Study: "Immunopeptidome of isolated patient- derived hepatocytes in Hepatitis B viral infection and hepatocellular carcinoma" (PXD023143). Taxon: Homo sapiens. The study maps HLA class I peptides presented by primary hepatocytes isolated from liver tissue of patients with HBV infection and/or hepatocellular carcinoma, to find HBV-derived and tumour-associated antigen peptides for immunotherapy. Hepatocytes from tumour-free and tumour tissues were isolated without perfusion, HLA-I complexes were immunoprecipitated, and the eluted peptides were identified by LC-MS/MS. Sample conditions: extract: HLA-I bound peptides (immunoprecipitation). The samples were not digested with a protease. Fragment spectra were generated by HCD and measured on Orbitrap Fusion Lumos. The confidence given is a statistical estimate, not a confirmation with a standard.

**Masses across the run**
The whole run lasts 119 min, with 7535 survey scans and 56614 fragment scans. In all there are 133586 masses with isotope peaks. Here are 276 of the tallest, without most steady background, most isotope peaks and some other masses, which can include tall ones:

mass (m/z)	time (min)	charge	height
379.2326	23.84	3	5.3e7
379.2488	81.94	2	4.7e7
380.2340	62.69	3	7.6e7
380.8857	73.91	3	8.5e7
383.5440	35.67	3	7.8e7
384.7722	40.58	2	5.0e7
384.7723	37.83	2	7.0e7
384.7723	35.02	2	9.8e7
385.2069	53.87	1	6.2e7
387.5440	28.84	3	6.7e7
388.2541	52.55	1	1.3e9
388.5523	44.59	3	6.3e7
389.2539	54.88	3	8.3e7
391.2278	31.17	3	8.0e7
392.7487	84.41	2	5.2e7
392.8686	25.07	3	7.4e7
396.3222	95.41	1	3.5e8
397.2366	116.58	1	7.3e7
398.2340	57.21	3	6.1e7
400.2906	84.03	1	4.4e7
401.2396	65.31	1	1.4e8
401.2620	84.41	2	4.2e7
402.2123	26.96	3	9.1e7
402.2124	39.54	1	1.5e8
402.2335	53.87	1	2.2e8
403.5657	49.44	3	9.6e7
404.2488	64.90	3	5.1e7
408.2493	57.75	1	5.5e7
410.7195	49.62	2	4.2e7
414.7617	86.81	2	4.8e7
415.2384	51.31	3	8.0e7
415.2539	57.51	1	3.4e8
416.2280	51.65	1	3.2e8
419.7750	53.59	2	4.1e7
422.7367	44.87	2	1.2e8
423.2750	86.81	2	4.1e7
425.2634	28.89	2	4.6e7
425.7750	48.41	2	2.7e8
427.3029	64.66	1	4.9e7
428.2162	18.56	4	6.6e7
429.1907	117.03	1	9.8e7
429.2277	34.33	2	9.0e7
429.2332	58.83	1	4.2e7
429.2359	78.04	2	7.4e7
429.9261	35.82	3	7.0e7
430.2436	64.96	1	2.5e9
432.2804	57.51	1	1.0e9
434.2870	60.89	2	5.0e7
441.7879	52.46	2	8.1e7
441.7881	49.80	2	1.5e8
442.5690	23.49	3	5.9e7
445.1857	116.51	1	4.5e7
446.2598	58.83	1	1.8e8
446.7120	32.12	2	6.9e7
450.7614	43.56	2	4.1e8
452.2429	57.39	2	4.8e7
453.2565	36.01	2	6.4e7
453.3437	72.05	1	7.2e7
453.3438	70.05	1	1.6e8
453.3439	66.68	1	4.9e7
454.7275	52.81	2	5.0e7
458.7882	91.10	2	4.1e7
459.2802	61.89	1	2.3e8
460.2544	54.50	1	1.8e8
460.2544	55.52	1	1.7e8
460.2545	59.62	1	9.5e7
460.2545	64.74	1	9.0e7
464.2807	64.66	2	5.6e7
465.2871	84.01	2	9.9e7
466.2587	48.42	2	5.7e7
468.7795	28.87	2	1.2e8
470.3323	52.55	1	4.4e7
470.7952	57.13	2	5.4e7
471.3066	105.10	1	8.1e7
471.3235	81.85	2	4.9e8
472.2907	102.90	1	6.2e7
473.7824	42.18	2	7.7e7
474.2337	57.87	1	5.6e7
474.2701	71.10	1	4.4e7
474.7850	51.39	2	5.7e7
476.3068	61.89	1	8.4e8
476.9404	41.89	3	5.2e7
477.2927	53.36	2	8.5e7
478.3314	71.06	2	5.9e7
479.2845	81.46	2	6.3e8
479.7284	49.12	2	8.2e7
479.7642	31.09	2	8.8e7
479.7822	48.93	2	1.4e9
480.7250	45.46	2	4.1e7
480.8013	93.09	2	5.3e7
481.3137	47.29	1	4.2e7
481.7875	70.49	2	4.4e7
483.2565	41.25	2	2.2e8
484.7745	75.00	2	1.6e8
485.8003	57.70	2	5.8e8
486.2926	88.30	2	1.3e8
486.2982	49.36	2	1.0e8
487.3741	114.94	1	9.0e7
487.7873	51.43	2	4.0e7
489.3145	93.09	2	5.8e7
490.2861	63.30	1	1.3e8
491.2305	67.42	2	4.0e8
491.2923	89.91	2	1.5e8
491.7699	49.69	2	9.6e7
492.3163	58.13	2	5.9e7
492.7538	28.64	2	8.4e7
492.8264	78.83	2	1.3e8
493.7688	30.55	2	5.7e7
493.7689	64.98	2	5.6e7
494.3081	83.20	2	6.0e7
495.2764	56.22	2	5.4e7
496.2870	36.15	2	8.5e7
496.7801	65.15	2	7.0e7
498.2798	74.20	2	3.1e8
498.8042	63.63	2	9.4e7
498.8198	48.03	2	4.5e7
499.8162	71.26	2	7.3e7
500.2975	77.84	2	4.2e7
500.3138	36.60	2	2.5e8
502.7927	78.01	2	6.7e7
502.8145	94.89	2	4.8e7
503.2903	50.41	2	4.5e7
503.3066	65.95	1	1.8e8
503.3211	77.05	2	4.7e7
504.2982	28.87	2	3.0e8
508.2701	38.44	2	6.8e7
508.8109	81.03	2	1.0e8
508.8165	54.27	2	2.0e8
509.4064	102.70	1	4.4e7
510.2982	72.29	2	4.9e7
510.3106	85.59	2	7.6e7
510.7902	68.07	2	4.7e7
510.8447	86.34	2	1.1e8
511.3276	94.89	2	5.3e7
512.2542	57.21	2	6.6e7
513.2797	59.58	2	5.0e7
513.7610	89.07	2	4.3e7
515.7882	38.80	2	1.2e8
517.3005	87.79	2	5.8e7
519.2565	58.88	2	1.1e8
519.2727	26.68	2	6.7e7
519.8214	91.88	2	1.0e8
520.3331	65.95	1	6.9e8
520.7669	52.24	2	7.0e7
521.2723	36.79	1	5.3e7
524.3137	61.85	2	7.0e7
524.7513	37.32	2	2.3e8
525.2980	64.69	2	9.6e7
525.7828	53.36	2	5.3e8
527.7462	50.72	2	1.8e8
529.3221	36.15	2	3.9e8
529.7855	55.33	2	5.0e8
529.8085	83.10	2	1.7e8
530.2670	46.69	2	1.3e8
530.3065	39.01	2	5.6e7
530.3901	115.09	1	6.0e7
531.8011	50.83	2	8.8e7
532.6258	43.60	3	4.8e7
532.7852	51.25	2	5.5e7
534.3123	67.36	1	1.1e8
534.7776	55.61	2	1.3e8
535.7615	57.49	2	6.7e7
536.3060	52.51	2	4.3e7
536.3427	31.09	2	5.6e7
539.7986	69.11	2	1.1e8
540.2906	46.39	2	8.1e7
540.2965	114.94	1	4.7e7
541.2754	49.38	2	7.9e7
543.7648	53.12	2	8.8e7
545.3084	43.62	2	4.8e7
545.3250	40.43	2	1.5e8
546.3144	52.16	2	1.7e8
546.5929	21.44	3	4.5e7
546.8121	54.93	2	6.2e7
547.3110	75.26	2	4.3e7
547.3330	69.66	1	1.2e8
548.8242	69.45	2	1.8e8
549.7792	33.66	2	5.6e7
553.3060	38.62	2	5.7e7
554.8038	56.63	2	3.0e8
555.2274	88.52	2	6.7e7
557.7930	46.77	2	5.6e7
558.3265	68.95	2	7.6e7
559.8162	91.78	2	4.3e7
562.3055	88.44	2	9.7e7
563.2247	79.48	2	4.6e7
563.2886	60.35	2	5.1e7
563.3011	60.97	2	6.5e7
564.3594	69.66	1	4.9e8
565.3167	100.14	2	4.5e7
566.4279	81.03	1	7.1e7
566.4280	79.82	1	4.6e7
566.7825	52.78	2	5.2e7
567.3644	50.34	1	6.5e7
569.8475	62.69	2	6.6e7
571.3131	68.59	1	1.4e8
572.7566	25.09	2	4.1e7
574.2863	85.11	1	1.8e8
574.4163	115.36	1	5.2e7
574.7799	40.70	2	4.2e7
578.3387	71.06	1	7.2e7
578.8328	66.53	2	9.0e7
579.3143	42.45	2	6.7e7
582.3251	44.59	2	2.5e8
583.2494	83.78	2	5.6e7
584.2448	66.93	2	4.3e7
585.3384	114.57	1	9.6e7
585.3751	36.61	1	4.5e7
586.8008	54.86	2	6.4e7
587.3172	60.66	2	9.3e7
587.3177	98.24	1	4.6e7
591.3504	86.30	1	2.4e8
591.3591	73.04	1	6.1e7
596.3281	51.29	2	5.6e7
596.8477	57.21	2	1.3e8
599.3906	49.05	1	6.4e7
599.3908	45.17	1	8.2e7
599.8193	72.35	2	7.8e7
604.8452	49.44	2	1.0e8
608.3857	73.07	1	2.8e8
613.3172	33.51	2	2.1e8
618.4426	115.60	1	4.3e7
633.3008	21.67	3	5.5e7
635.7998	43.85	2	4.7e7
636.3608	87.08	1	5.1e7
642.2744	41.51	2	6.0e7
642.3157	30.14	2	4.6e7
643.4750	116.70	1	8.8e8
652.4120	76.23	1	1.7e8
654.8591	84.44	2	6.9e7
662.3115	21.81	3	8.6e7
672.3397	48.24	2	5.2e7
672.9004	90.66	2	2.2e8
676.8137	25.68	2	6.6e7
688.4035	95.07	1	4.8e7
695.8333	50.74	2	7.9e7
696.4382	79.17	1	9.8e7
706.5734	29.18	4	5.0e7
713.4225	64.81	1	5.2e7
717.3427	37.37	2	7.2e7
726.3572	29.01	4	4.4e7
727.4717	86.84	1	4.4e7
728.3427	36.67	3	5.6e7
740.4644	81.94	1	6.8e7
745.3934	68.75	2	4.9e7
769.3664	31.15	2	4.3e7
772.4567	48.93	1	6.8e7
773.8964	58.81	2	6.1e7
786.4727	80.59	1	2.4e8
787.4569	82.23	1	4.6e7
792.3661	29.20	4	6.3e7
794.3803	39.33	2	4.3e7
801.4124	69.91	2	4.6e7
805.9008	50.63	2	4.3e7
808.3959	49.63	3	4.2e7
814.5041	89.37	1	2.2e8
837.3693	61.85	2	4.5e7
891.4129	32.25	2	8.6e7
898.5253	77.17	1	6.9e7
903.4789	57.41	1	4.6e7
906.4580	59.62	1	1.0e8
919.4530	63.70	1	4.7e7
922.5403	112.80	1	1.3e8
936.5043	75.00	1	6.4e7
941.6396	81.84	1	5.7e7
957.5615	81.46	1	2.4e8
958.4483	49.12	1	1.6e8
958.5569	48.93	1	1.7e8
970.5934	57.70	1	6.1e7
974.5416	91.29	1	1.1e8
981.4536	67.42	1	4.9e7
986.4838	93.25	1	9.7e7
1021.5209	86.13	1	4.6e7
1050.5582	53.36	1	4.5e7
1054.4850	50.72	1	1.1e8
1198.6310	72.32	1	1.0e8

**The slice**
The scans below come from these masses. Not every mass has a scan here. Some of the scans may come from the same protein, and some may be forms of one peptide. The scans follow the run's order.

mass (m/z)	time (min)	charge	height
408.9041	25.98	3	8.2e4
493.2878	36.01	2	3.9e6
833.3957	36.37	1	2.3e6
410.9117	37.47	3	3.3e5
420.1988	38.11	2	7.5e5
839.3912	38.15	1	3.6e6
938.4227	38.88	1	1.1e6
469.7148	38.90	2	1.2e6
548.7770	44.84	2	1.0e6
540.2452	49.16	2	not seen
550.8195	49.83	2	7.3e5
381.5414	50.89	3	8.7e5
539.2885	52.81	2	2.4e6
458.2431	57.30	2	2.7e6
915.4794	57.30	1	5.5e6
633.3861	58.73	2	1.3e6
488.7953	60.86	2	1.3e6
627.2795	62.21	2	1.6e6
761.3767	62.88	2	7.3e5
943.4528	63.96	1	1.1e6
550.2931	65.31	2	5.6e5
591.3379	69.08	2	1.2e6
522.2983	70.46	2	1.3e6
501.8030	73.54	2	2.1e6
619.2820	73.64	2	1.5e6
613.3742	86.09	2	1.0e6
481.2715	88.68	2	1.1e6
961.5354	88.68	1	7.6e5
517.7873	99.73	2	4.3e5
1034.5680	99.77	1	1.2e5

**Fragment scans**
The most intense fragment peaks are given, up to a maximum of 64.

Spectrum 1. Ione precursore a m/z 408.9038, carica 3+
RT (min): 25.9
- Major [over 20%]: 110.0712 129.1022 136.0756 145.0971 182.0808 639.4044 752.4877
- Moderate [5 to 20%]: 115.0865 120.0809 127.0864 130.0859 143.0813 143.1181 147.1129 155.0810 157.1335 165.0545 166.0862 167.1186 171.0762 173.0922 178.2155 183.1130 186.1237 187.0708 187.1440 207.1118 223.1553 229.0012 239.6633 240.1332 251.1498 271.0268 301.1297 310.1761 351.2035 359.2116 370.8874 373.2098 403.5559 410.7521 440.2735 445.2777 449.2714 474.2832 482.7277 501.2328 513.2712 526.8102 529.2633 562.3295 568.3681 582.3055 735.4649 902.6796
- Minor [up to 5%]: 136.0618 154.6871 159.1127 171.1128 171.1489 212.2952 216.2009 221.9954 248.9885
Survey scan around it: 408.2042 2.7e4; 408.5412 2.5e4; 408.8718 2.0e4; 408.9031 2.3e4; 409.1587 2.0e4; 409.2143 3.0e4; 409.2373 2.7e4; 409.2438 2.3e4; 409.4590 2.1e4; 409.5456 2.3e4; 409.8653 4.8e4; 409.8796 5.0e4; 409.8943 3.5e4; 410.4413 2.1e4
Hits:
1. TAYHLAKHRK (99%)
From: Peroxisomal sarcosine oxidase (PIPOX, Q9P0Z9)
Identified fragments: H immonium = 110.0712, y1-H2O = 129.1022, y1-NH3 = 130.0859, Y immonium = 136.0756, a2 = 145.0971, y1 = 147.1129, b2-H2O = 155.0810, b2 = 173.0922, y3 = 440.2735, y7++ = 445.2777, y8++ = 526.8102, y9++ = 562.3295, y4 = 568.3681, y5 = 639.4044, y6-NH3 = 735.4649, y6 = 752.4877

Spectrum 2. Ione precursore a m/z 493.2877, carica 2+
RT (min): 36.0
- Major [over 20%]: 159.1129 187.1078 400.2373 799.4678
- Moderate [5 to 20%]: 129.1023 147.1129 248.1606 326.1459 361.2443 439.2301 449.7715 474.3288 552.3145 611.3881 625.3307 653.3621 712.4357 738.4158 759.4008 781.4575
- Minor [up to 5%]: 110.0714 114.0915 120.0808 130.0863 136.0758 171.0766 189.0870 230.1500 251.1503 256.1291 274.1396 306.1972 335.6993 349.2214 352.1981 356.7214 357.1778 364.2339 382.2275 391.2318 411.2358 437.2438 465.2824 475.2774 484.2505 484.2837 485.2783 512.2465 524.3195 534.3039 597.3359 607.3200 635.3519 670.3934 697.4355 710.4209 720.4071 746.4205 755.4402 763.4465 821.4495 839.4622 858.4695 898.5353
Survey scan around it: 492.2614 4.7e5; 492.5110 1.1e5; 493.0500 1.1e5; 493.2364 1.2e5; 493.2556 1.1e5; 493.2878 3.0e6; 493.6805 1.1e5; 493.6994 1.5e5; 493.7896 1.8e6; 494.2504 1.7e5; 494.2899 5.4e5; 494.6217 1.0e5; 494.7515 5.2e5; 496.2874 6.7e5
Hits:
1. SVSTHLITK (99%)
From: Zinc finger protein 619 (ZNF619, Q8N2I2)
Identified fragments: H immonium = 110.0714, y1-H2O = 129.1023, y1-NH3 = 130.0863, y1 = 147.1129, a2 = 159.1129, internal ST-H2O = 171.0766, b2 = 187.1078, internal ST = 189.0870, y2-H2O = 230.1500, y2 = 248.1606, internal HL = 251.1503, b3-H2O = 256.1291, b3 = 274.1396, y5++ = 306.1972, internal STH = 326.1459, internal THL = 352.1981, y6++ = 356.7214, b4-H2O = 357.1778, y3 = 361.2443, internal HLI = 364.2339, y7-H2O++ = 391.2318, y7++ = 400.2373, internal STHL = 439.2301, y8++ = 449.7715, internal THLI = 465.2824, y4 = 474.3288, a5 = 484.2505, p-H2O++ = 484.2837, b5 = 512.2465, a6 = 597.3359, b6-H2O = 607.3200, y5 = 611.3881, b6 = 625.3307, a7 = 710.4209, y6 = 712.4357, b7-H2O = 720.4071, b7 = 738.4158, y7-H2O = 781.4575, y7 = 799.4678, b8-H2O = 821.4495, b8 = 839.4622, y8 = 898.5353

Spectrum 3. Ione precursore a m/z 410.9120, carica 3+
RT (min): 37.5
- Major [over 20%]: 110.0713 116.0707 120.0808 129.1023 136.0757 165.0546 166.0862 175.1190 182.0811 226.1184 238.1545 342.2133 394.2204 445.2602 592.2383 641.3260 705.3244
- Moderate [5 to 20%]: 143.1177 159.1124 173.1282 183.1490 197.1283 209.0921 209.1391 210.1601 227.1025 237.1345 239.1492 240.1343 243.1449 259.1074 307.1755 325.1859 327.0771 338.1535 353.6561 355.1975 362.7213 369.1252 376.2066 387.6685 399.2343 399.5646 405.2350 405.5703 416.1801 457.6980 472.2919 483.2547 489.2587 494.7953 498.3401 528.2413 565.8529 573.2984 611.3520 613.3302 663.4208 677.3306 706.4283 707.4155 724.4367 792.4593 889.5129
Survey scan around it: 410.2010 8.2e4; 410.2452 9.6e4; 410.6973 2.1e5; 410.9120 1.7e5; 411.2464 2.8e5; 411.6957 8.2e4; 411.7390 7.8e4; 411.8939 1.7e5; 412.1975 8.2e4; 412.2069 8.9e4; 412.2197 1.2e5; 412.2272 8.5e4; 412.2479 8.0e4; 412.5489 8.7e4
Hits:
1. NKVPEKQKLF (99%)
From: Cytochrome c oxidase subunit 7A2, mitochondrial (COX7A2, P14406) (or a close relative)
Identified fragments: F immonium = 120.0808, y1 = 166.0862, b2-NH3 = 226.1184, b2 = 243.1449, b3-NH3 = 325.1859, b3 = 342.2133, internal PEK = 355.1975, p-NH3+++ = 405.2350, p-NH3+++ 13C = 405.5703, y7++ = 445.2602, internal PEKQ = 483.2547, y8++ = 494.7953, internal KQKL = 498.3401, internal PEKQK = 611.3520, y5 = 663.4208, internal PEKQKL = 724.4367, y6 = 792.4593, y7 = 889.5129

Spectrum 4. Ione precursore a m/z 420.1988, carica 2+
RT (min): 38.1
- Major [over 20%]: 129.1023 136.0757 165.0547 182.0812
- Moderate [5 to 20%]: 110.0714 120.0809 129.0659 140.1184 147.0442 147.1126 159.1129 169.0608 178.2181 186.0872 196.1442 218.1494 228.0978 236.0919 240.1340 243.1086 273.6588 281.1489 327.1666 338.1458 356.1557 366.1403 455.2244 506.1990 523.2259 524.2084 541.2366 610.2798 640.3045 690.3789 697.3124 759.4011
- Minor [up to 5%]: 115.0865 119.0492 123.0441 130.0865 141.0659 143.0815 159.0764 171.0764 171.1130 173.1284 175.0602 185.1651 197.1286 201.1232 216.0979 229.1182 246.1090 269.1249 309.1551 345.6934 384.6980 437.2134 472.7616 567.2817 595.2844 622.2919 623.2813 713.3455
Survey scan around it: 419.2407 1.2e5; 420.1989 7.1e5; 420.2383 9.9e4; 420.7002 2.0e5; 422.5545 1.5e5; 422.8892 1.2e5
Hits:
1. GQGASGTVY (99%)
From: Serine/threonine-protein kinase PAK 1 (PAK1, Q13153) (or a close relative)
Identified fragments: Y immonium = 136.0757, b2-NH3 = 169.0608, y1 = 182.0812, b2 = 186.0872, internal GAS = 216.0979, internal SGT-H2O = 228.0978, b3 = 243.1086, internal SGT = 246.1090, y2 = 281.1489, b7-H2O = 541.2366, b8-H2O = 640.3045

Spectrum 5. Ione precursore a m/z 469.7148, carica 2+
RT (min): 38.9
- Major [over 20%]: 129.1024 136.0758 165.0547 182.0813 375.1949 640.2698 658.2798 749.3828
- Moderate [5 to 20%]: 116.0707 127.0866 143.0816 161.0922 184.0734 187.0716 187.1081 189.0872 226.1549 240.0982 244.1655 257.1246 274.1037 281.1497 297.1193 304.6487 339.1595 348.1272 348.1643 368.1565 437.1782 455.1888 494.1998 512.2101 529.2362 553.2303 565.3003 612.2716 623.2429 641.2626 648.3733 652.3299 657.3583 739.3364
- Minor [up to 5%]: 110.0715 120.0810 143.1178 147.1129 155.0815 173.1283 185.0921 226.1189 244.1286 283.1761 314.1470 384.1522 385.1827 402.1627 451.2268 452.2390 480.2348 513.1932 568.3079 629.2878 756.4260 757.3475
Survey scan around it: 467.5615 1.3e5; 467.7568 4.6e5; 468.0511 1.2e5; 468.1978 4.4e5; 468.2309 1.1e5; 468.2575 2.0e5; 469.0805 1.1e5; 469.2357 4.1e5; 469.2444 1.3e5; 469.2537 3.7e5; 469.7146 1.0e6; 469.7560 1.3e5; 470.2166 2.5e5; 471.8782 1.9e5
Hits:
1. QQGASGEVY (99%)
From: Interferon regulatory factor 2-binding protein 2 (IRF2BP2, Q7Z5L9)
Identified fragments: Y immonium = 136.0758, y1 = 182.0813, internal GE = 187.0716, b2-NH3 = 240.0982, b2 = 257.1246, internal SGE = 274.1037, y2 = 281.1497, b3-NH3 = 297.1193, b3 = 314.1470, b4-NH3 = 368.1565, b4 = 385.1827, b5-NH3 = 455.1888, b6-NH3 = 512.2101, b6 = 529.2362, b7-H2O = 640.2698, b7 = 658.2798, b8-H2O = 739.3364, b8 = 757.3475

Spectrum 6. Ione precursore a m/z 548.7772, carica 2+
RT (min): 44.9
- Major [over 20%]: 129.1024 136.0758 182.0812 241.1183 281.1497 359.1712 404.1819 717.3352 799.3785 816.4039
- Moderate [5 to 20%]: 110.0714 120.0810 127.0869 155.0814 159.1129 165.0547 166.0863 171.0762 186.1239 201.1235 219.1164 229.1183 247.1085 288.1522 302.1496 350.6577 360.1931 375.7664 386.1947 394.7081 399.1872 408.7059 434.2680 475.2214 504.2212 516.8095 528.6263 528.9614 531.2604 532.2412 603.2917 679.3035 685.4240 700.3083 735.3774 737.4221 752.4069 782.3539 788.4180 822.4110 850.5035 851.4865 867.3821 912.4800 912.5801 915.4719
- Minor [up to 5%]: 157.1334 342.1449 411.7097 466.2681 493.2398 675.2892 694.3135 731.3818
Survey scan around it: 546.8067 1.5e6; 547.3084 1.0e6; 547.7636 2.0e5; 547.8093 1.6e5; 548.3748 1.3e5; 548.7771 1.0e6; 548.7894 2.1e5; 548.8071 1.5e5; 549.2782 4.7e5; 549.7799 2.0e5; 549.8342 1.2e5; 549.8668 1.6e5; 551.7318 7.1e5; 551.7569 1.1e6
Hits:
1. KM(ox)NNVNVVY (99%)
From: Coiled-coil domain-containing protein 25 (CCDC25, Q86WR0)
Identified fragments: Y immonium = 136.0758, y1 = 182.0812, y2 = 281.1497, b5++ = 302.1496, b6-NH3++ = 350.6577, b6++ = 359.1712, b7++ = 408.7059, b4 = 504.2212, b5 = 603.2917, b6-NH3 = 700.3083, b6 = 717.3352, b7-CH4SO = 752.4069, b7-NH3 = 799.3785, b7 = 816.4039, b8 = 915.4719

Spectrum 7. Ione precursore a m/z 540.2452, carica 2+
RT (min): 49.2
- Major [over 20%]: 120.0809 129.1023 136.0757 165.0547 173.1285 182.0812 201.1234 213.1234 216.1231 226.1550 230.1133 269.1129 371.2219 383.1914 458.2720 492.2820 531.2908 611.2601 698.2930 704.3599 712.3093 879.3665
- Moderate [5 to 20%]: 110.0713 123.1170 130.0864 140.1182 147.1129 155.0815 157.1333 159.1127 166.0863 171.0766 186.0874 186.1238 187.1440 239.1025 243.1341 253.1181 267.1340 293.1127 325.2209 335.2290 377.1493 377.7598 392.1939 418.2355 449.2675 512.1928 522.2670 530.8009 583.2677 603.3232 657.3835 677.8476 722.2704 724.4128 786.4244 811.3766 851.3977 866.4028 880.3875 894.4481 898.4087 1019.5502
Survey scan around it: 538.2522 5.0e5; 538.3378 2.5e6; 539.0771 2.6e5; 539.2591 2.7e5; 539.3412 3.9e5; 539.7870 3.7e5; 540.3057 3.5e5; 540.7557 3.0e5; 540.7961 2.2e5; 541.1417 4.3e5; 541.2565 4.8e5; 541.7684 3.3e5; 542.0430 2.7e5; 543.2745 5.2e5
Hits:
1. SIMEHNVSY (98%)
From: Protein kinase C alpha type (PRKCA, P17252)
Identified fragments: H immonium = 110.0713, Y immonium = 136.0757, a2 = 173.1285, y1 = 182.0812, b2 = 201.1234, y2 = 269.1129, internal MEHN = 512.1928, b6 = 712.3093, b7 = 811.3766, y7 = 879.3665, b8 = 898.4087

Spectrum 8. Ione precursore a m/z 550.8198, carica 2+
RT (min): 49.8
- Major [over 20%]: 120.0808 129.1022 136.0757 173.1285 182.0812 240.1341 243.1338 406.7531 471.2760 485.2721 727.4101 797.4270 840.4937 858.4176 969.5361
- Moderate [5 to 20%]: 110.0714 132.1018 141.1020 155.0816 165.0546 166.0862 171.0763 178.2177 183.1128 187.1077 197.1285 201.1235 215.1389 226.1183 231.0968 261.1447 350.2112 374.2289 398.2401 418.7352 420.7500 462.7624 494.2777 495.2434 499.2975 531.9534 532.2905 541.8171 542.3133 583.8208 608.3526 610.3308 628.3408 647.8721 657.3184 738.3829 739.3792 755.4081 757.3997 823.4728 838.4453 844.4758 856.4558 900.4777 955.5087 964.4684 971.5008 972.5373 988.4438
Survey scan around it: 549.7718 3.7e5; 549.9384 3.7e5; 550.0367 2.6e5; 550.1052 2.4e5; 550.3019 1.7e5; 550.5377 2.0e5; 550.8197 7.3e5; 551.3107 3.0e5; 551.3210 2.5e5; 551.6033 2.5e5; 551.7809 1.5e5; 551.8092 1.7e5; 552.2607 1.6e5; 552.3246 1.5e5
Hits:
1. KQNKEVLEL (99%)
From: Engulfment and cell motility protein 2 (ELMO2, Q96JJ3) (or a close relative)
Identified fragments: y1 = 132.1018, b2-NH3 = 240.1341, y2-H2O = 243.1338, y2 = 261.1447, y3 = 374.2289, b7++ = 420.7500, b8++ = 485.2721, b4 = 499.2975, p-H2O++ = 541.8171, b5-H2O = 610.3308, b5 = 628.3408, b6 = 727.4101, b7-NH3 = 823.4728, b7 = 840.4937, y7 = 844.4758, y8-NH3 = 955.5087, b8 = 969.5361, y8 = 972.5373

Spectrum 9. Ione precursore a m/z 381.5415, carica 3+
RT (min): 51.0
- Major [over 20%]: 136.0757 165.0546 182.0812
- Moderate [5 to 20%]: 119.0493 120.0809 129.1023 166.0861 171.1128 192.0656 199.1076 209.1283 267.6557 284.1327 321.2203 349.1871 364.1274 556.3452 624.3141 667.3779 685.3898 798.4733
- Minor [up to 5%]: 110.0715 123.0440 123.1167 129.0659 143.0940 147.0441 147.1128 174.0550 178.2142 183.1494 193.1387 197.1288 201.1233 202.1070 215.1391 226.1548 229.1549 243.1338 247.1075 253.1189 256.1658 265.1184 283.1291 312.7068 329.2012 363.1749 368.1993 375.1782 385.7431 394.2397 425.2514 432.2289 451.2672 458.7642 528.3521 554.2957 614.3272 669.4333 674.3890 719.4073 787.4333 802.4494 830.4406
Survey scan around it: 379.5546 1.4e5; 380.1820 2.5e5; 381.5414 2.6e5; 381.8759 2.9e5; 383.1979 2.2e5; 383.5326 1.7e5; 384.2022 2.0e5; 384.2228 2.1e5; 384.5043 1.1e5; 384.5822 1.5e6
Hits:
1. KGKEIIEYY (99%)
From: SEC14-like protein 1 (SEC14L1, Q92503)
Identified fragments: Y immonium = 136.0757, y1 = 182.0812, b4-H2O = 425.2514, a5 = 528.3521, b5 = 556.3452, b6 = 669.4333, b7 = 798.4733

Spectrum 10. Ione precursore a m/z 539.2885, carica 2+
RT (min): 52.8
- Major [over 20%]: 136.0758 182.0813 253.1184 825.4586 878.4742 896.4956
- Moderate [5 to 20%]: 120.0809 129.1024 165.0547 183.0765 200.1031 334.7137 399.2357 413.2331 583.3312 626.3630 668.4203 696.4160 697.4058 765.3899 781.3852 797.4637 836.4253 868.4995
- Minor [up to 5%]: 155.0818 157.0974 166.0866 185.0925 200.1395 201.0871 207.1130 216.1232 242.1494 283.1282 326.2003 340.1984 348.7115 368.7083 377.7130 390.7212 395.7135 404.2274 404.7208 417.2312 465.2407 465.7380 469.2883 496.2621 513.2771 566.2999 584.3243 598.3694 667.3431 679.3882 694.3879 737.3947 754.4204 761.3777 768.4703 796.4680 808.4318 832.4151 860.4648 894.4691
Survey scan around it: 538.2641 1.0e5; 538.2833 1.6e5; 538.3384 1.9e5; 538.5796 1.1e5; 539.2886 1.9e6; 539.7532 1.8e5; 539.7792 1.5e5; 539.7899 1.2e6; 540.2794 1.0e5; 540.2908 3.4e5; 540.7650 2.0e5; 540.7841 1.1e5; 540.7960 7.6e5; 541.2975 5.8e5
Hits:
1. AQLRNLEAY (99%)
From: Suppressor of SWI4 1 homolog (PPAN, Q9NQ55)
Identified fragments: Y immonium = 136.0758, y1 = 182.0813, b2-NH3 = 183.0765, b2 = 200.1031, internal EA = 201.0871, internal QL = 242.1494, y2 = 253.1184, b6-NH3++ = 340.1984, b6++ = 348.7115, b7-H2O++ = 404.2274, b7-NH3++ = 404.7208, b7++ = 413.2331, b4 = 469.2883, internal RNLE = 513.2771, b5-NH3 = 566.2999, b5 = 583.3312, a6 = 668.4203, b6-NH3 = 679.3882, b6 = 696.4160, y6 = 765.3899, a7 = 797.4637, b7-NH3 = 808.4318, b7 = 825.4586, y7-H2O = 860.4648, a8 = 868.4995, y7 = 878.4742, b8 = 896.4956

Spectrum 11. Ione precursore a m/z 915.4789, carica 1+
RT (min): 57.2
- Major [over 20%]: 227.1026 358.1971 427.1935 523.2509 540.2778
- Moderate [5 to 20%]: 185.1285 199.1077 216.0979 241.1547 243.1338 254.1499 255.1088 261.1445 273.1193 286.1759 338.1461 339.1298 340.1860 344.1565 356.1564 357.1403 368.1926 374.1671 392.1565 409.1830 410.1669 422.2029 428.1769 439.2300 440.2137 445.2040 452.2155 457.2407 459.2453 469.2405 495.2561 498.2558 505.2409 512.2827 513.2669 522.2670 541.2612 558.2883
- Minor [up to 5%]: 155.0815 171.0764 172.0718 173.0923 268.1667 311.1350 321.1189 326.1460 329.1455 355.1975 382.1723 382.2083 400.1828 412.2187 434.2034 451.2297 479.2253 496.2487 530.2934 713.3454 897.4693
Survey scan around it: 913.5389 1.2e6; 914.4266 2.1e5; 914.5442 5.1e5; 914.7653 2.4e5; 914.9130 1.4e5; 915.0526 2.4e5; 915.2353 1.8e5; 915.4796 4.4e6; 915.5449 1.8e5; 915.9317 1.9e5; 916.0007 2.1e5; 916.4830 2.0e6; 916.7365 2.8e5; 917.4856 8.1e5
Hits:
1. IATNGTPEL (99%)
From: Serine/threonine-protein kinase PAK 1 (PAK1, Q13153) (or a close relative)
Identified fragments: b2 = 185.1285, y2-H2O = 243.1338, internal TNG-H2O = 255.1088, y2 = 261.1445, internal TNG = 273.1193, b3 = 286.1759, y3-H2O = 340.1860, internal ATNG = 344.1565, y3 = 358.1971, internal TNGT = 374.1671, b4-H2O = 382.2083, b5-H2O = 439.2300, b5-NH3 = 440.2137, b5 = 457.2407, y4 = 459.2453, y5-H2O = 498.2558, a6 = 530.2934, b6-H2O = 540.2778, b6-NH3 = 541.2612, b6 = 558.2883, y7-H2O = 713.3454, p-H2O = 897.4693

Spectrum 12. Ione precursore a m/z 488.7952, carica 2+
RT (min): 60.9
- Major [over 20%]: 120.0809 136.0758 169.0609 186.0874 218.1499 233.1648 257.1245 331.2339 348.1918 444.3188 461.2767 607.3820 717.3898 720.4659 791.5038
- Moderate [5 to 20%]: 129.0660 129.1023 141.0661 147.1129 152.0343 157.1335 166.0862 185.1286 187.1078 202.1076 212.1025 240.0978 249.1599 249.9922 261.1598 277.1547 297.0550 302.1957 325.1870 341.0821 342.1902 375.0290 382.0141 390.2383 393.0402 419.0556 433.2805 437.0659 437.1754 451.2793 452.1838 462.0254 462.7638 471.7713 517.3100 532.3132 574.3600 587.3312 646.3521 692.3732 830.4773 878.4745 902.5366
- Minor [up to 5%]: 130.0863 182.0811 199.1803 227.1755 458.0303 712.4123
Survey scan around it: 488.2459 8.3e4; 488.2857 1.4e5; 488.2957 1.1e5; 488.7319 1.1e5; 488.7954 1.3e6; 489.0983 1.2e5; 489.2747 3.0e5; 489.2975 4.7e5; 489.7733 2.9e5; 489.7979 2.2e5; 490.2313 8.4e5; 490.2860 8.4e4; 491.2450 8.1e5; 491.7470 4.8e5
Hits:
1. GQALYIIAK (99%)
From: Phosphorylase b kinase regulatory subunit beta (PHKB, Q93100)
Identified fragments: y1-H2O = 129.1023, y1-NH3 = 130.0863, Y immonium = 136.0758, y1 = 147.1129, internal AL-CO = 157.1335, b2-NH3 = 169.0609, internal AL = 185.1286, b2 = 186.0874, internal II-CO = 199.1803, y2 = 218.1499, internal II = 227.1755, b3-NH3 = 240.0978, internal LY-CO = 249.1599, b3 = 257.1245, internal LY = 277.1547, y3 = 331.2339, internal ALY = 348.1918, internal LYI = 390.2383, y4 = 444.3188, internal ALYI = 461.2767, y5 = 607.3820, b6 = 646.3521, y6 = 720.4659, y7 = 791.5038, b8 = 830.4773, y8-NH3 = 902.5366

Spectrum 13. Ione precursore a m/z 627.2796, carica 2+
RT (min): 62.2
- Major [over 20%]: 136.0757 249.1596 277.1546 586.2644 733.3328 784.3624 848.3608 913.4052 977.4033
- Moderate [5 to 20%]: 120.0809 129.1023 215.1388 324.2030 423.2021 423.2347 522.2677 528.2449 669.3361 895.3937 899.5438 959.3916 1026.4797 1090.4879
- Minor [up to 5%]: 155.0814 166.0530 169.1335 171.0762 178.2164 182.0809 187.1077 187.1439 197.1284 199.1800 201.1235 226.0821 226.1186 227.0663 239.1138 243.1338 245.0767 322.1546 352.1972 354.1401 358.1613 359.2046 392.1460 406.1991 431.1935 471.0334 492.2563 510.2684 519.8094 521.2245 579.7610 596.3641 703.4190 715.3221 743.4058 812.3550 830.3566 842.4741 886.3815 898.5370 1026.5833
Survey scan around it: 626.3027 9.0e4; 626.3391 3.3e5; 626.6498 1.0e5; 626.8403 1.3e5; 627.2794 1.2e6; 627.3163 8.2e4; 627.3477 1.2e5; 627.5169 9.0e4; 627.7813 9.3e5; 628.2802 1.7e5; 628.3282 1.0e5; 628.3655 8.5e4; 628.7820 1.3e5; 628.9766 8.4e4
Hits:
1. YLEDFYTRM(ox) (99%)
From: Peroxisomal sarcosine oxidase (PIPOX, Q9P0Z9)
Identified fragments: F immonium = 120.0809, Y immonium = 136.0757, y1 = 166.0530, internal LE-CO = 215.1388, internal ED-H2O = 227.0663, internal LE = 243.1338, internal ED = 245.0767, a2 = 249.1596, b2 = 277.1546, y2 = 322.1546, y5-H2O++ = 358.1613, y3-CH4SO = 359.2046, internal EDF = 392.1460, b3 = 406.1991, y3 = 423.2021, b4 = 521.2245, y4-CH4SO = 522.2677, y4 = 586.2644, y5-CH4SO = 669.3361, y5-H2O = 715.3221, y5 = 733.3328, y6-CH4SO = 784.3624, y6-H2O = 830.3566, y6 = 848.3608, y7-CH4SO = 913.4052, y7-H2O = 959.3916, y7 = 977.4033, y8 = 1090.4879

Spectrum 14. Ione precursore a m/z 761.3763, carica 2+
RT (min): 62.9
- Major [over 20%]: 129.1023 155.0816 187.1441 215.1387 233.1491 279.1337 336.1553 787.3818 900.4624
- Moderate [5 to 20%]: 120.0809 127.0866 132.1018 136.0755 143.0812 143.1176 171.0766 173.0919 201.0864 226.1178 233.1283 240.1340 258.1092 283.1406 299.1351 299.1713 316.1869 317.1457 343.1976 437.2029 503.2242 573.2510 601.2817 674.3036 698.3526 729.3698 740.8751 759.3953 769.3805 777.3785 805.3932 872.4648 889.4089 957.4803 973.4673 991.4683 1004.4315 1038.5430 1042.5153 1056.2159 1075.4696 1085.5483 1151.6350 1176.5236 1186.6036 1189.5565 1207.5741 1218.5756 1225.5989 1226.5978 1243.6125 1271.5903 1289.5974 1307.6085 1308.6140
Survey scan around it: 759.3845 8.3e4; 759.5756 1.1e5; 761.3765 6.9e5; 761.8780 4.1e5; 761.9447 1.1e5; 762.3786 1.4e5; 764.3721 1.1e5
Hits:
1. KEIDDSVLGQTGPY (99%)
From: Mitochondrial import inner membrane translocase subunit TIM44 (TIMM44, O43615)
Identified fragments: Y immonium = 136.0755, b2-H2O = 240.1340, y2 = 279.1337, internal LGQ = 299.1713, y3 = 336.1553, y4 = 437.2029, b5 = 601.2817, b7 = 787.3818, b8 = 900.4624, b9 = 957.4803, b10 = 1085.5483, b11 = 1186.6036, b12-H2O = 1225.5989, b12-NH3 = 1226.5978, b12 = 1243.6125

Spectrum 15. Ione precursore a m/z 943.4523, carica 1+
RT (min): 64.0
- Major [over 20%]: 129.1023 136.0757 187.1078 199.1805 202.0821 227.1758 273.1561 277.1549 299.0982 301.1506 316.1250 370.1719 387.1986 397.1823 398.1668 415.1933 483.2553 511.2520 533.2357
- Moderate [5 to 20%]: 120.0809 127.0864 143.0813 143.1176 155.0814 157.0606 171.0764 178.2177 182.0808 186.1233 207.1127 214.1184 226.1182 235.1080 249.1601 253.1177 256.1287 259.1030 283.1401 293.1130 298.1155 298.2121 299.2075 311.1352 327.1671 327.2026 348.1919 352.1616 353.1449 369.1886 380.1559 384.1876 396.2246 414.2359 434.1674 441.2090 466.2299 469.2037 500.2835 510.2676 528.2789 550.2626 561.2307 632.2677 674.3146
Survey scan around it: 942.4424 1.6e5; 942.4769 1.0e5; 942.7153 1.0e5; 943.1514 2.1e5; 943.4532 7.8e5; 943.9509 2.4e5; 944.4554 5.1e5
Hits:
1. NSGGVIYAY (99%)
From: Peroxisomal sarcosine oxidase (PIPOX, Q9P0Z9)
Identified fragments: Y immonium = 136.0757, y1 = 182.0808, b2 = 202.0821, internal GGV = 214.1184, y2-H2O = 235.1080, y2 = 253.1177, b3 = 259.1030, b4-H2O = 298.1155, b4-NH3 = 299.0982, internal SGGV = 301.1506, b4 = 316.1250, internal GGVI = 327.2026, internal IYA = 348.1919, a5 = 387.1986, b5-H2O = 397.1823, b5-NH3 = 398.1668, b5 = 415.1933, a6 = 500.2835, b6-H2O = 510.2676, b6-NH3 = 511.2520, b6 = 528.2789, b7-NH3 = 674.3146

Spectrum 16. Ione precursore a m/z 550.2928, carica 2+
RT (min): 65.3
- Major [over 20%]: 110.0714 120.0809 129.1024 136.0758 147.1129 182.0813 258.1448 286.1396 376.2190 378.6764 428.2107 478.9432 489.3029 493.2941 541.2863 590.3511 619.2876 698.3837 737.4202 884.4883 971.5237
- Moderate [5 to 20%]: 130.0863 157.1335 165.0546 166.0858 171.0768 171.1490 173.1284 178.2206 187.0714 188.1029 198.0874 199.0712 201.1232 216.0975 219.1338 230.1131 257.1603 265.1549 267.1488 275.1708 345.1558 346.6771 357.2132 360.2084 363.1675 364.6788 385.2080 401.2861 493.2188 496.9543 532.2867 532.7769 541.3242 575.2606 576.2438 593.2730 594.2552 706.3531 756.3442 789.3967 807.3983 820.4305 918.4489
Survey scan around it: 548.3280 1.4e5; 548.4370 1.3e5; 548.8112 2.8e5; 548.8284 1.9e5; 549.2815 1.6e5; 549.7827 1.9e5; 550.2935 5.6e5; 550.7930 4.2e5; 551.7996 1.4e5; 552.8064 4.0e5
Hits:
1. QSFFTITQK (99%)
From: DNA polymerase epsilon catalytic subunit A (POLE, Q07864)
Identified fragments: F immonium = 120.0809, y1-H2O = 129.1024, y1-NH3 = 130.0863, y1 = 147.1129, a2 = 188.1029, b2-H2O = 198.0874, b2-NH3 = 199.0712, b2 = 216.0975, internal TQ = 230.1131, y2-H2O = 257.1603, y2-NH3 = 258.1448, y2 = 275.1708, b3-H2O = 345.1558, y6-H2O++ = 360.2084, b3 = 363.1675, y3 = 376.2190, y4 = 489.3029, p-H2O++ = 541.2863, y5 = 590.3511, b5-H2O = 593.2730, b5-NH3 = 594.2552, b6-H2O = 706.3531, y6 = 737.4202, b7-H2O = 807.3983, y7 = 884.4883, y8 = 971.5237

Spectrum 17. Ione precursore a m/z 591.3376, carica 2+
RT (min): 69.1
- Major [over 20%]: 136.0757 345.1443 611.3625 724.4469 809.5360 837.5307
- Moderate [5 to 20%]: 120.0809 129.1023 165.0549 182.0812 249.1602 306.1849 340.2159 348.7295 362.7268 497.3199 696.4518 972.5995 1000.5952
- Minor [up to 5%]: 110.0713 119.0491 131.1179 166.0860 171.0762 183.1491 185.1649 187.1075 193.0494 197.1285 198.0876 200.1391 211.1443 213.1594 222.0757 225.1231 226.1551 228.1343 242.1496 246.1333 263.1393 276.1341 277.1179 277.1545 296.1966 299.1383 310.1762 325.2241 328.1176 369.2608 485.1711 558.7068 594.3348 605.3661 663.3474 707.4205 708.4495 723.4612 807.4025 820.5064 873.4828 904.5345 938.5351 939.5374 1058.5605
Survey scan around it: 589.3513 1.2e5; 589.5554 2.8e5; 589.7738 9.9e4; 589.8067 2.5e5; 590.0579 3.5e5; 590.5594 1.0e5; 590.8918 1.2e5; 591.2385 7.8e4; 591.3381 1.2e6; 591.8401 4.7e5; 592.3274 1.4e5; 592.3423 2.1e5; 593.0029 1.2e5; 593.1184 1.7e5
Hits:
1. RVIQNIIYY (99%)
From: Phosphorylase b kinase regulatory subunit beta (PHKB, Q93100)
Identified fragments: Y immonium = 136.0757, y1 = 182.0812, internal VI-CO = 185.1649, internal NI-CO = 200.1391, internal VI = 213.1594, internal NI = 228.1343, internal IQ = 242.1496, b4++ = 249.1602, internal IY = 277.1545, b5++ = 306.1849, y2 = 345.1443, b6++ = 362.7268, b3 = 369.2608, b4 = 497.3199, b5-NH3 = 594.3348, b5 = 611.3625, a6 = 696.4518, b6-NH3 = 707.4205, b6 = 724.4469, a7 = 809.5360, b7-NH3 = 820.5064, b7 = 837.5307, a8 = 972.5995, b8 = 1000.5952

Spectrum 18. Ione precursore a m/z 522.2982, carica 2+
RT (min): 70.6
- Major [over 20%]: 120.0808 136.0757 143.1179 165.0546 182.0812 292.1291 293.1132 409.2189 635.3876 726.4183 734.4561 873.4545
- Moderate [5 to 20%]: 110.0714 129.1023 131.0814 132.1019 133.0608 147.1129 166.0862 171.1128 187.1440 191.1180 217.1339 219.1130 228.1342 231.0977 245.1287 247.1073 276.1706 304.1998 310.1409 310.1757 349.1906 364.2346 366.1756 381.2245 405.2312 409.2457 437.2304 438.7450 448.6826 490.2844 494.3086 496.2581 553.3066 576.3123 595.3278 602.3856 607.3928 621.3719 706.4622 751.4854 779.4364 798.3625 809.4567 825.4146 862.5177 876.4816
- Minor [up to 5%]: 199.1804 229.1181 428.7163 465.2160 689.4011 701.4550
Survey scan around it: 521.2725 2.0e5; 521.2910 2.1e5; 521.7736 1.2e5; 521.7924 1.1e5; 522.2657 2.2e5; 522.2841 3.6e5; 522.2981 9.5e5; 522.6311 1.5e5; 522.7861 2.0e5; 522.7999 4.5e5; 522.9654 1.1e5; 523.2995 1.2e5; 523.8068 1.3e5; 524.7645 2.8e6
Hits:
1. SALHIIVQY (80%)
From: Protein fem-1 homolog B (FEM1B, Q9UK73), if the peptide is right
Identified fragments: H immonium = 110.0714, a2 = 131.0814, Y immonium = 136.0757, y1 = 182.0812, y2-H2O = 292.1291, y2-NH3 = 293.1132, y2 = 310.1409, internal LHI = 364.2346, a4 = 381.2245, b4 = 409.2189, a6 = 607.3928, b6 = 635.3876, a7 = 706.4622, b7 = 734.4561, b8 = 862.5177

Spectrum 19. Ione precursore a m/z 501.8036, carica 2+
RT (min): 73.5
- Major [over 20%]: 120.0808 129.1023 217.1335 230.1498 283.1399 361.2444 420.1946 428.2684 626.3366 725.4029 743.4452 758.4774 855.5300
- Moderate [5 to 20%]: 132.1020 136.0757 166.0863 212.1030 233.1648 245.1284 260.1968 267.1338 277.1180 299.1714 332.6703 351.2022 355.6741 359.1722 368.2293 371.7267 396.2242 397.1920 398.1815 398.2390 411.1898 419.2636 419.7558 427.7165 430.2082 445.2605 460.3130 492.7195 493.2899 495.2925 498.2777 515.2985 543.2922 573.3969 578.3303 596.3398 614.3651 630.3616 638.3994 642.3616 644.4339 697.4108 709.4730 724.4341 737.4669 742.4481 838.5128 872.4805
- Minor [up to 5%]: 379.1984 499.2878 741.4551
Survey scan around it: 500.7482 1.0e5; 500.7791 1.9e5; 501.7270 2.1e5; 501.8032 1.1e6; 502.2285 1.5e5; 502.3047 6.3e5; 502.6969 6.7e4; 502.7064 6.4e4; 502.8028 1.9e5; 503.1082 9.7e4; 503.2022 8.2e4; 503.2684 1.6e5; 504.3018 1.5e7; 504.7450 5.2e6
Hits:
1. FPNALVTKL (99%)
From: Protein fem-1 homolog B (FEM1B, Q9UK73)
Identified fragments: F immonium = 120.0808, y1 = 132.1020, internal PN = 212.1030, a2 = 217.1335, internal TK = 230.1498, b2 = 245.1284, y2 = 260.1968, internal PNA = 283.1399, internal NAL = 299.1714, b3 = 359.1722, y3 = 361.2444, internal PNAL = 396.2242, internal NALV = 398.2390, y8-H2O++ = 419.2636, y8-NH3++ = 419.7558, y8++ = 428.2684, b4 = 430.2082, y4 = 460.3130, p-NH3++ = 493.2899, internal PNALV = 495.2925, a5 = 515.2985, b5 = 543.2922, y5 = 573.3969, internal PNALVT = 596.3398, a6 = 614.3651, b6 = 642.3616, y6 = 644.4339, b7-H2O = 725.4029, y7-NH3 = 741.4551, y7 = 758.4774, y8 = 855.5300

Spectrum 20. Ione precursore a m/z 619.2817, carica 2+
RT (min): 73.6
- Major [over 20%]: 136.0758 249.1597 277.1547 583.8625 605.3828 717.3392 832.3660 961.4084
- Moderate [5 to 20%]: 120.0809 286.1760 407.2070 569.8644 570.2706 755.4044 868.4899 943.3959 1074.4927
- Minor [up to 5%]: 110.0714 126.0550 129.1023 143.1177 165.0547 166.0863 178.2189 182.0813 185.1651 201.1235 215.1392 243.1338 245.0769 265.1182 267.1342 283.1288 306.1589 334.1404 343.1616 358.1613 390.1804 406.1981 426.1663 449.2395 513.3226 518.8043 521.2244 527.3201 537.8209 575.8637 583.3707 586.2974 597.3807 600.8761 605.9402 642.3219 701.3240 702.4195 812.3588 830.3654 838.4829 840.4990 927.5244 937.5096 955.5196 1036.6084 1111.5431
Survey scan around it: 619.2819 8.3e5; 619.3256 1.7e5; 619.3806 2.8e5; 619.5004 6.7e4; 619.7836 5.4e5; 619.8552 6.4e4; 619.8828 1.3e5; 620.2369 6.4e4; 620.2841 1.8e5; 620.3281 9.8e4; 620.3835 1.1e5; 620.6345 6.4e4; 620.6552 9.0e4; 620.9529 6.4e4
Compared with scan 13, the neutral mass is about 16.00 Da lighter. Recurring here: that scan's b2, b3 and b4. Shifted by that mass: scan 13's y2 to 306.1589, y3 to 407.2070, y4 to 570.2706, y5 to 717.3392, y6 to 832.3660.
Hits:
1. YLEDFYTRM (99%)
From: Peroxisomal sarcosine oxidase (PIPOX, Q9P0Z9)
Identified fragments: F immonium = 120.0809, Y immonium = 136.0758, internal LE-CO = 215.1392, internal LE = 243.1338, internal ED = 245.0769, a2 = 249.1597, internal YT = 265.1182, b2 = 277.1547, y2 = 306.1589, internal LED = 358.1613, y3-NH3 = 390.1804, b3 = 406.1981, y3 = 407.2070, internal DFY = 426.1663, b4 = 521.2244, y4 = 570.2706, y5 = 717.3392, y6 = 832.3660, y7-H2O = 943.3959, y7 = 961.4084, y8 = 1074.4927
Probable second peptide in the scan: RQLEDILSTY [z=2] - y1 = 182.0813, y2 = 283.1288, b5 = 642.3219, b6 = 755.4044, b7 = 868.4899, b8 = 955.5196

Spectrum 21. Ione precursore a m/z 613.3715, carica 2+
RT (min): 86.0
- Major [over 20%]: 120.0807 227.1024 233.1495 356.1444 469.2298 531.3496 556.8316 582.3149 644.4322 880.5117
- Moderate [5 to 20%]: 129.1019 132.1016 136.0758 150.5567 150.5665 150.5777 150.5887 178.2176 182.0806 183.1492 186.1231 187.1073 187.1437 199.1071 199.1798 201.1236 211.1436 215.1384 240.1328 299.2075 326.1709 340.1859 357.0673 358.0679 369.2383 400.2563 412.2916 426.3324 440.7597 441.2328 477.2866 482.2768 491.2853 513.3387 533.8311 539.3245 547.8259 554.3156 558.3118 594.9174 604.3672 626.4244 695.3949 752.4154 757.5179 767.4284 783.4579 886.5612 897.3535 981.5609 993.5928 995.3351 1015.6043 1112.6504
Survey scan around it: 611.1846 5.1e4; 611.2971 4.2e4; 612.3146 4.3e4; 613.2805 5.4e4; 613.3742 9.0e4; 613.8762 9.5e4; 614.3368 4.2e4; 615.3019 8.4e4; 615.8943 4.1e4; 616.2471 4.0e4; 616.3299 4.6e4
Hits:
1. IPEEILGKITL (99%)
From: Dual specificity mitogen-activated protein kinase kinase 4 (MAP2K4, P45985)
Identified fragments: y1 = 132.1016, a2 = 183.1492, internal GK = 186.1231, internal PE-CO = 199.1071, b2 = 211.1436, y2-H2O = 215.1384, internal PE = 227.1024, y2 = 233.1495, internal LGK = 299.2075, b3 = 340.1859, internal PEE = 356.1444, internal GKIT = 400.2563, internal ILGK = 412.2916, b8++ = 440.7597, a4 = 441.2328, b4 = 469.2298, y5-H2O = 513.3387, y5 = 531.3496, b10++ = 547.8259, a5 = 554.3156, y10++ = 556.8316, b5 = 582.3149, p-H2O++ = 604.3672, y6-H2O = 626.4244, y6 = 644.4322, b6 = 695.3949, b7 = 752.4154, y7 = 757.5179, b8 = 880.5117, y8 = 886.5612, b9 = 993.5928, y9 = 1015.6043, y10 = 1112.6504

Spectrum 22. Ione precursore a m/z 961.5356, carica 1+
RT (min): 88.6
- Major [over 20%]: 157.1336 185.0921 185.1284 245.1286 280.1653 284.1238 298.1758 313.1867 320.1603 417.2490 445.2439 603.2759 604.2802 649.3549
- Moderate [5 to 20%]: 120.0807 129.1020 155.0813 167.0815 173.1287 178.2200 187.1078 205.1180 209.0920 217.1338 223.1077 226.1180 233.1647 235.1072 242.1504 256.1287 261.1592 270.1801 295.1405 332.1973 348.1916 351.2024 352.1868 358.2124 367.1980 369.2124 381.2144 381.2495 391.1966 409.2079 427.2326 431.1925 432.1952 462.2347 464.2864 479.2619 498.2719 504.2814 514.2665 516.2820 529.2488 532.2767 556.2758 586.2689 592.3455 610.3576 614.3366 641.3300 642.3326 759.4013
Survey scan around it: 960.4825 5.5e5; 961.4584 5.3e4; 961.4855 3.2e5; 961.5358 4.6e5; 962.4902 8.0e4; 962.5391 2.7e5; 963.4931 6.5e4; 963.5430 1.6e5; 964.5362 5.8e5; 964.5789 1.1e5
Hits:
1. ALQPSIFSV (99%)
From: Organic solute transporter subunit alpha (SLC51A, Q86UW1)
Identified fragments: F immonium = 120.0807, a2 = 157.1336, b2 = 185.1284, y2-H2O = 187.1078, y2 = 205.1180, internal PSI-H2O = 280.1653, internal PSI = 298.1758, b3 = 313.1867, internal SIF = 348.1916, y3 = 352.1868, internal PSIF = 445.2439, b5-H2O = 479.2619, internal PSIFS = 532.2767, b6-H2O = 592.3455, b6 = 610.3576, y6 = 649.3549, y7-H2O = 759.4013
Probable second peptide in the scan: FPIPGEPGF [z=1] - y2 = 223.1077, b2 = 245.1286, y3 = 320.1603, b3 = 358.2124, y6 = 603.2759, b6 = 641.3300

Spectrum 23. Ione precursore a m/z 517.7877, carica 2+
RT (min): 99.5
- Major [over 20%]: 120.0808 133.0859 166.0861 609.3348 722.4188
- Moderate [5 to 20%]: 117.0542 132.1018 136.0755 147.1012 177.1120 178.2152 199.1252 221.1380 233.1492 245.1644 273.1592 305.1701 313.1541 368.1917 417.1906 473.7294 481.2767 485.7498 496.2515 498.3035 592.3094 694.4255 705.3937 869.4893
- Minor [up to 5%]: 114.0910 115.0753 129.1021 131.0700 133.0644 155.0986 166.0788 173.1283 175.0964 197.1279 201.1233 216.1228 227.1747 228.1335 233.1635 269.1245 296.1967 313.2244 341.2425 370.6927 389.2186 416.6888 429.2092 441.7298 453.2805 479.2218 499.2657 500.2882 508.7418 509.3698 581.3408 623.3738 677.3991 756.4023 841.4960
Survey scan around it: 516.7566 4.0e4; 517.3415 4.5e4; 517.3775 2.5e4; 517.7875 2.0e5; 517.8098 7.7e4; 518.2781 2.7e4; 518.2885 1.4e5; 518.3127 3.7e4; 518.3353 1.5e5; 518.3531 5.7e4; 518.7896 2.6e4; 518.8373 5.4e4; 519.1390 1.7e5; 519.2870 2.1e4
Hits:
1. IPNGVQIFF (98%)
From: Spartin (SPART, Q8N0X7)
Identified fragments: F immonium = 120.0808, y1 = 166.0861, internal VQ = 228.1335, internal PNG = 269.1245, y2 = 313.1541, internal PNGV = 368.1917, internal QIF = 389.2186, a5 = 453.2805, b5 = 481.2767, internal PNGVQ = 496.2515, a6 = 581.3408, b6-NH3 = 592.3094, b6 = 609.3348, a7 = 694.4255, b7-NH3 = 705.3937, b7 = 722.4188, a8 = 841.4960, b8 = 869.4893

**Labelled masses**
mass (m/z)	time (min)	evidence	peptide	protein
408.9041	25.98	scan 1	TAYHLAKHRK	PIPOX
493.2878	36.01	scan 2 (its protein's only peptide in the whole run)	SVSTHLITK	ZNF619 (rests on one peptide)
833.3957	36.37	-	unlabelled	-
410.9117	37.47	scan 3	NKVPEKQKLF	COX7A2 (or a close relative)
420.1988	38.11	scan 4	GQGASGTVY	PAK1 (or a close relative)
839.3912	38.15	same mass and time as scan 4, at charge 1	GQGASGTVY	PAK1 (or a close relative)
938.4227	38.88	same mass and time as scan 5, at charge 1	QQGASGEVY	IRF2BP2
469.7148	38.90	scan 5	QQGASGEVY	IRF2BP2
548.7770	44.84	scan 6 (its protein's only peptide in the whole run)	KM(ox)NNVNVVY	CCDC25 (rests on one peptide)
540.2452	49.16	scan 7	SIMEHNVSY	PRKCA
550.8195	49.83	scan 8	KQNKEVLEL	ELMO2 (or a close relative)
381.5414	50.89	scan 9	KGKEIIEYY	SEC14L1
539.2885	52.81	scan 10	AQLRNLEAY	PPAN
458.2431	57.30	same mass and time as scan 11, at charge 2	IATNGTPEL	PAK1 (or a close relative)
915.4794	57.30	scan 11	IATNGTPEL	PAK1 (or a close relative)
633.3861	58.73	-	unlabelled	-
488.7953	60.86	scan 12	GQALYIIAK	PHKB
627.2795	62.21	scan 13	YLEDFYTRM(ox)	PIPOX
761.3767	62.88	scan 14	KEIDDSVLGQTGPY	TIMM44
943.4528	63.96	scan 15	NSGGVIYAY	PIPOX
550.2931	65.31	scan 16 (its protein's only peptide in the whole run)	QSFFTITQK	POLE (rests on one peptide)
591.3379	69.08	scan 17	RVIQNIIYY	PHKB
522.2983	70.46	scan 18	SALHIIVQY (uncertain)	FEM1B, if the peptide is right
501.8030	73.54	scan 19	FPNALVTKL	FEM1B
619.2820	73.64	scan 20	YLEDFYTRM	PIPOX
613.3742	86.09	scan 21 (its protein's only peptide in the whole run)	IPEEILGKITL	MAP2K4 (rests on one peptide)
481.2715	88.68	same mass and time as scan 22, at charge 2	ALQPSIFSV	SLC51A
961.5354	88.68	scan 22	ALQPSIFSV	SLC51A
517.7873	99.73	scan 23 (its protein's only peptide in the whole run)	IPNGVQIFF	SPART (rests on one peptide)
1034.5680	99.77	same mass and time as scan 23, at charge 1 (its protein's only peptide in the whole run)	IPNGVQIFF	SPART (rests on one peptide)

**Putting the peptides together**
- Scans 1, 13, 15 and 20: 3 peptides of Peroxisomal sarcosine oxidase (PIPOX, Q9P0Z9). These scans cover residues 22-31, 59-67 and 144-152 of its 390 residues.
- Scans 4 and 11: 2 peptides of Serine/threonine-protein kinase PAK 1 (PAK1, Q13153). These scans cover residues 277-285 and 476-484 of its 545 residues. Each could also come from a close relative.
- Scans 12 and 17: 2 peptides of Phosphorylase b kinase regulatory subunit beta (PHKB, Q93100). These scans cover residues 444-452 and 829-837 of its 1093 residues.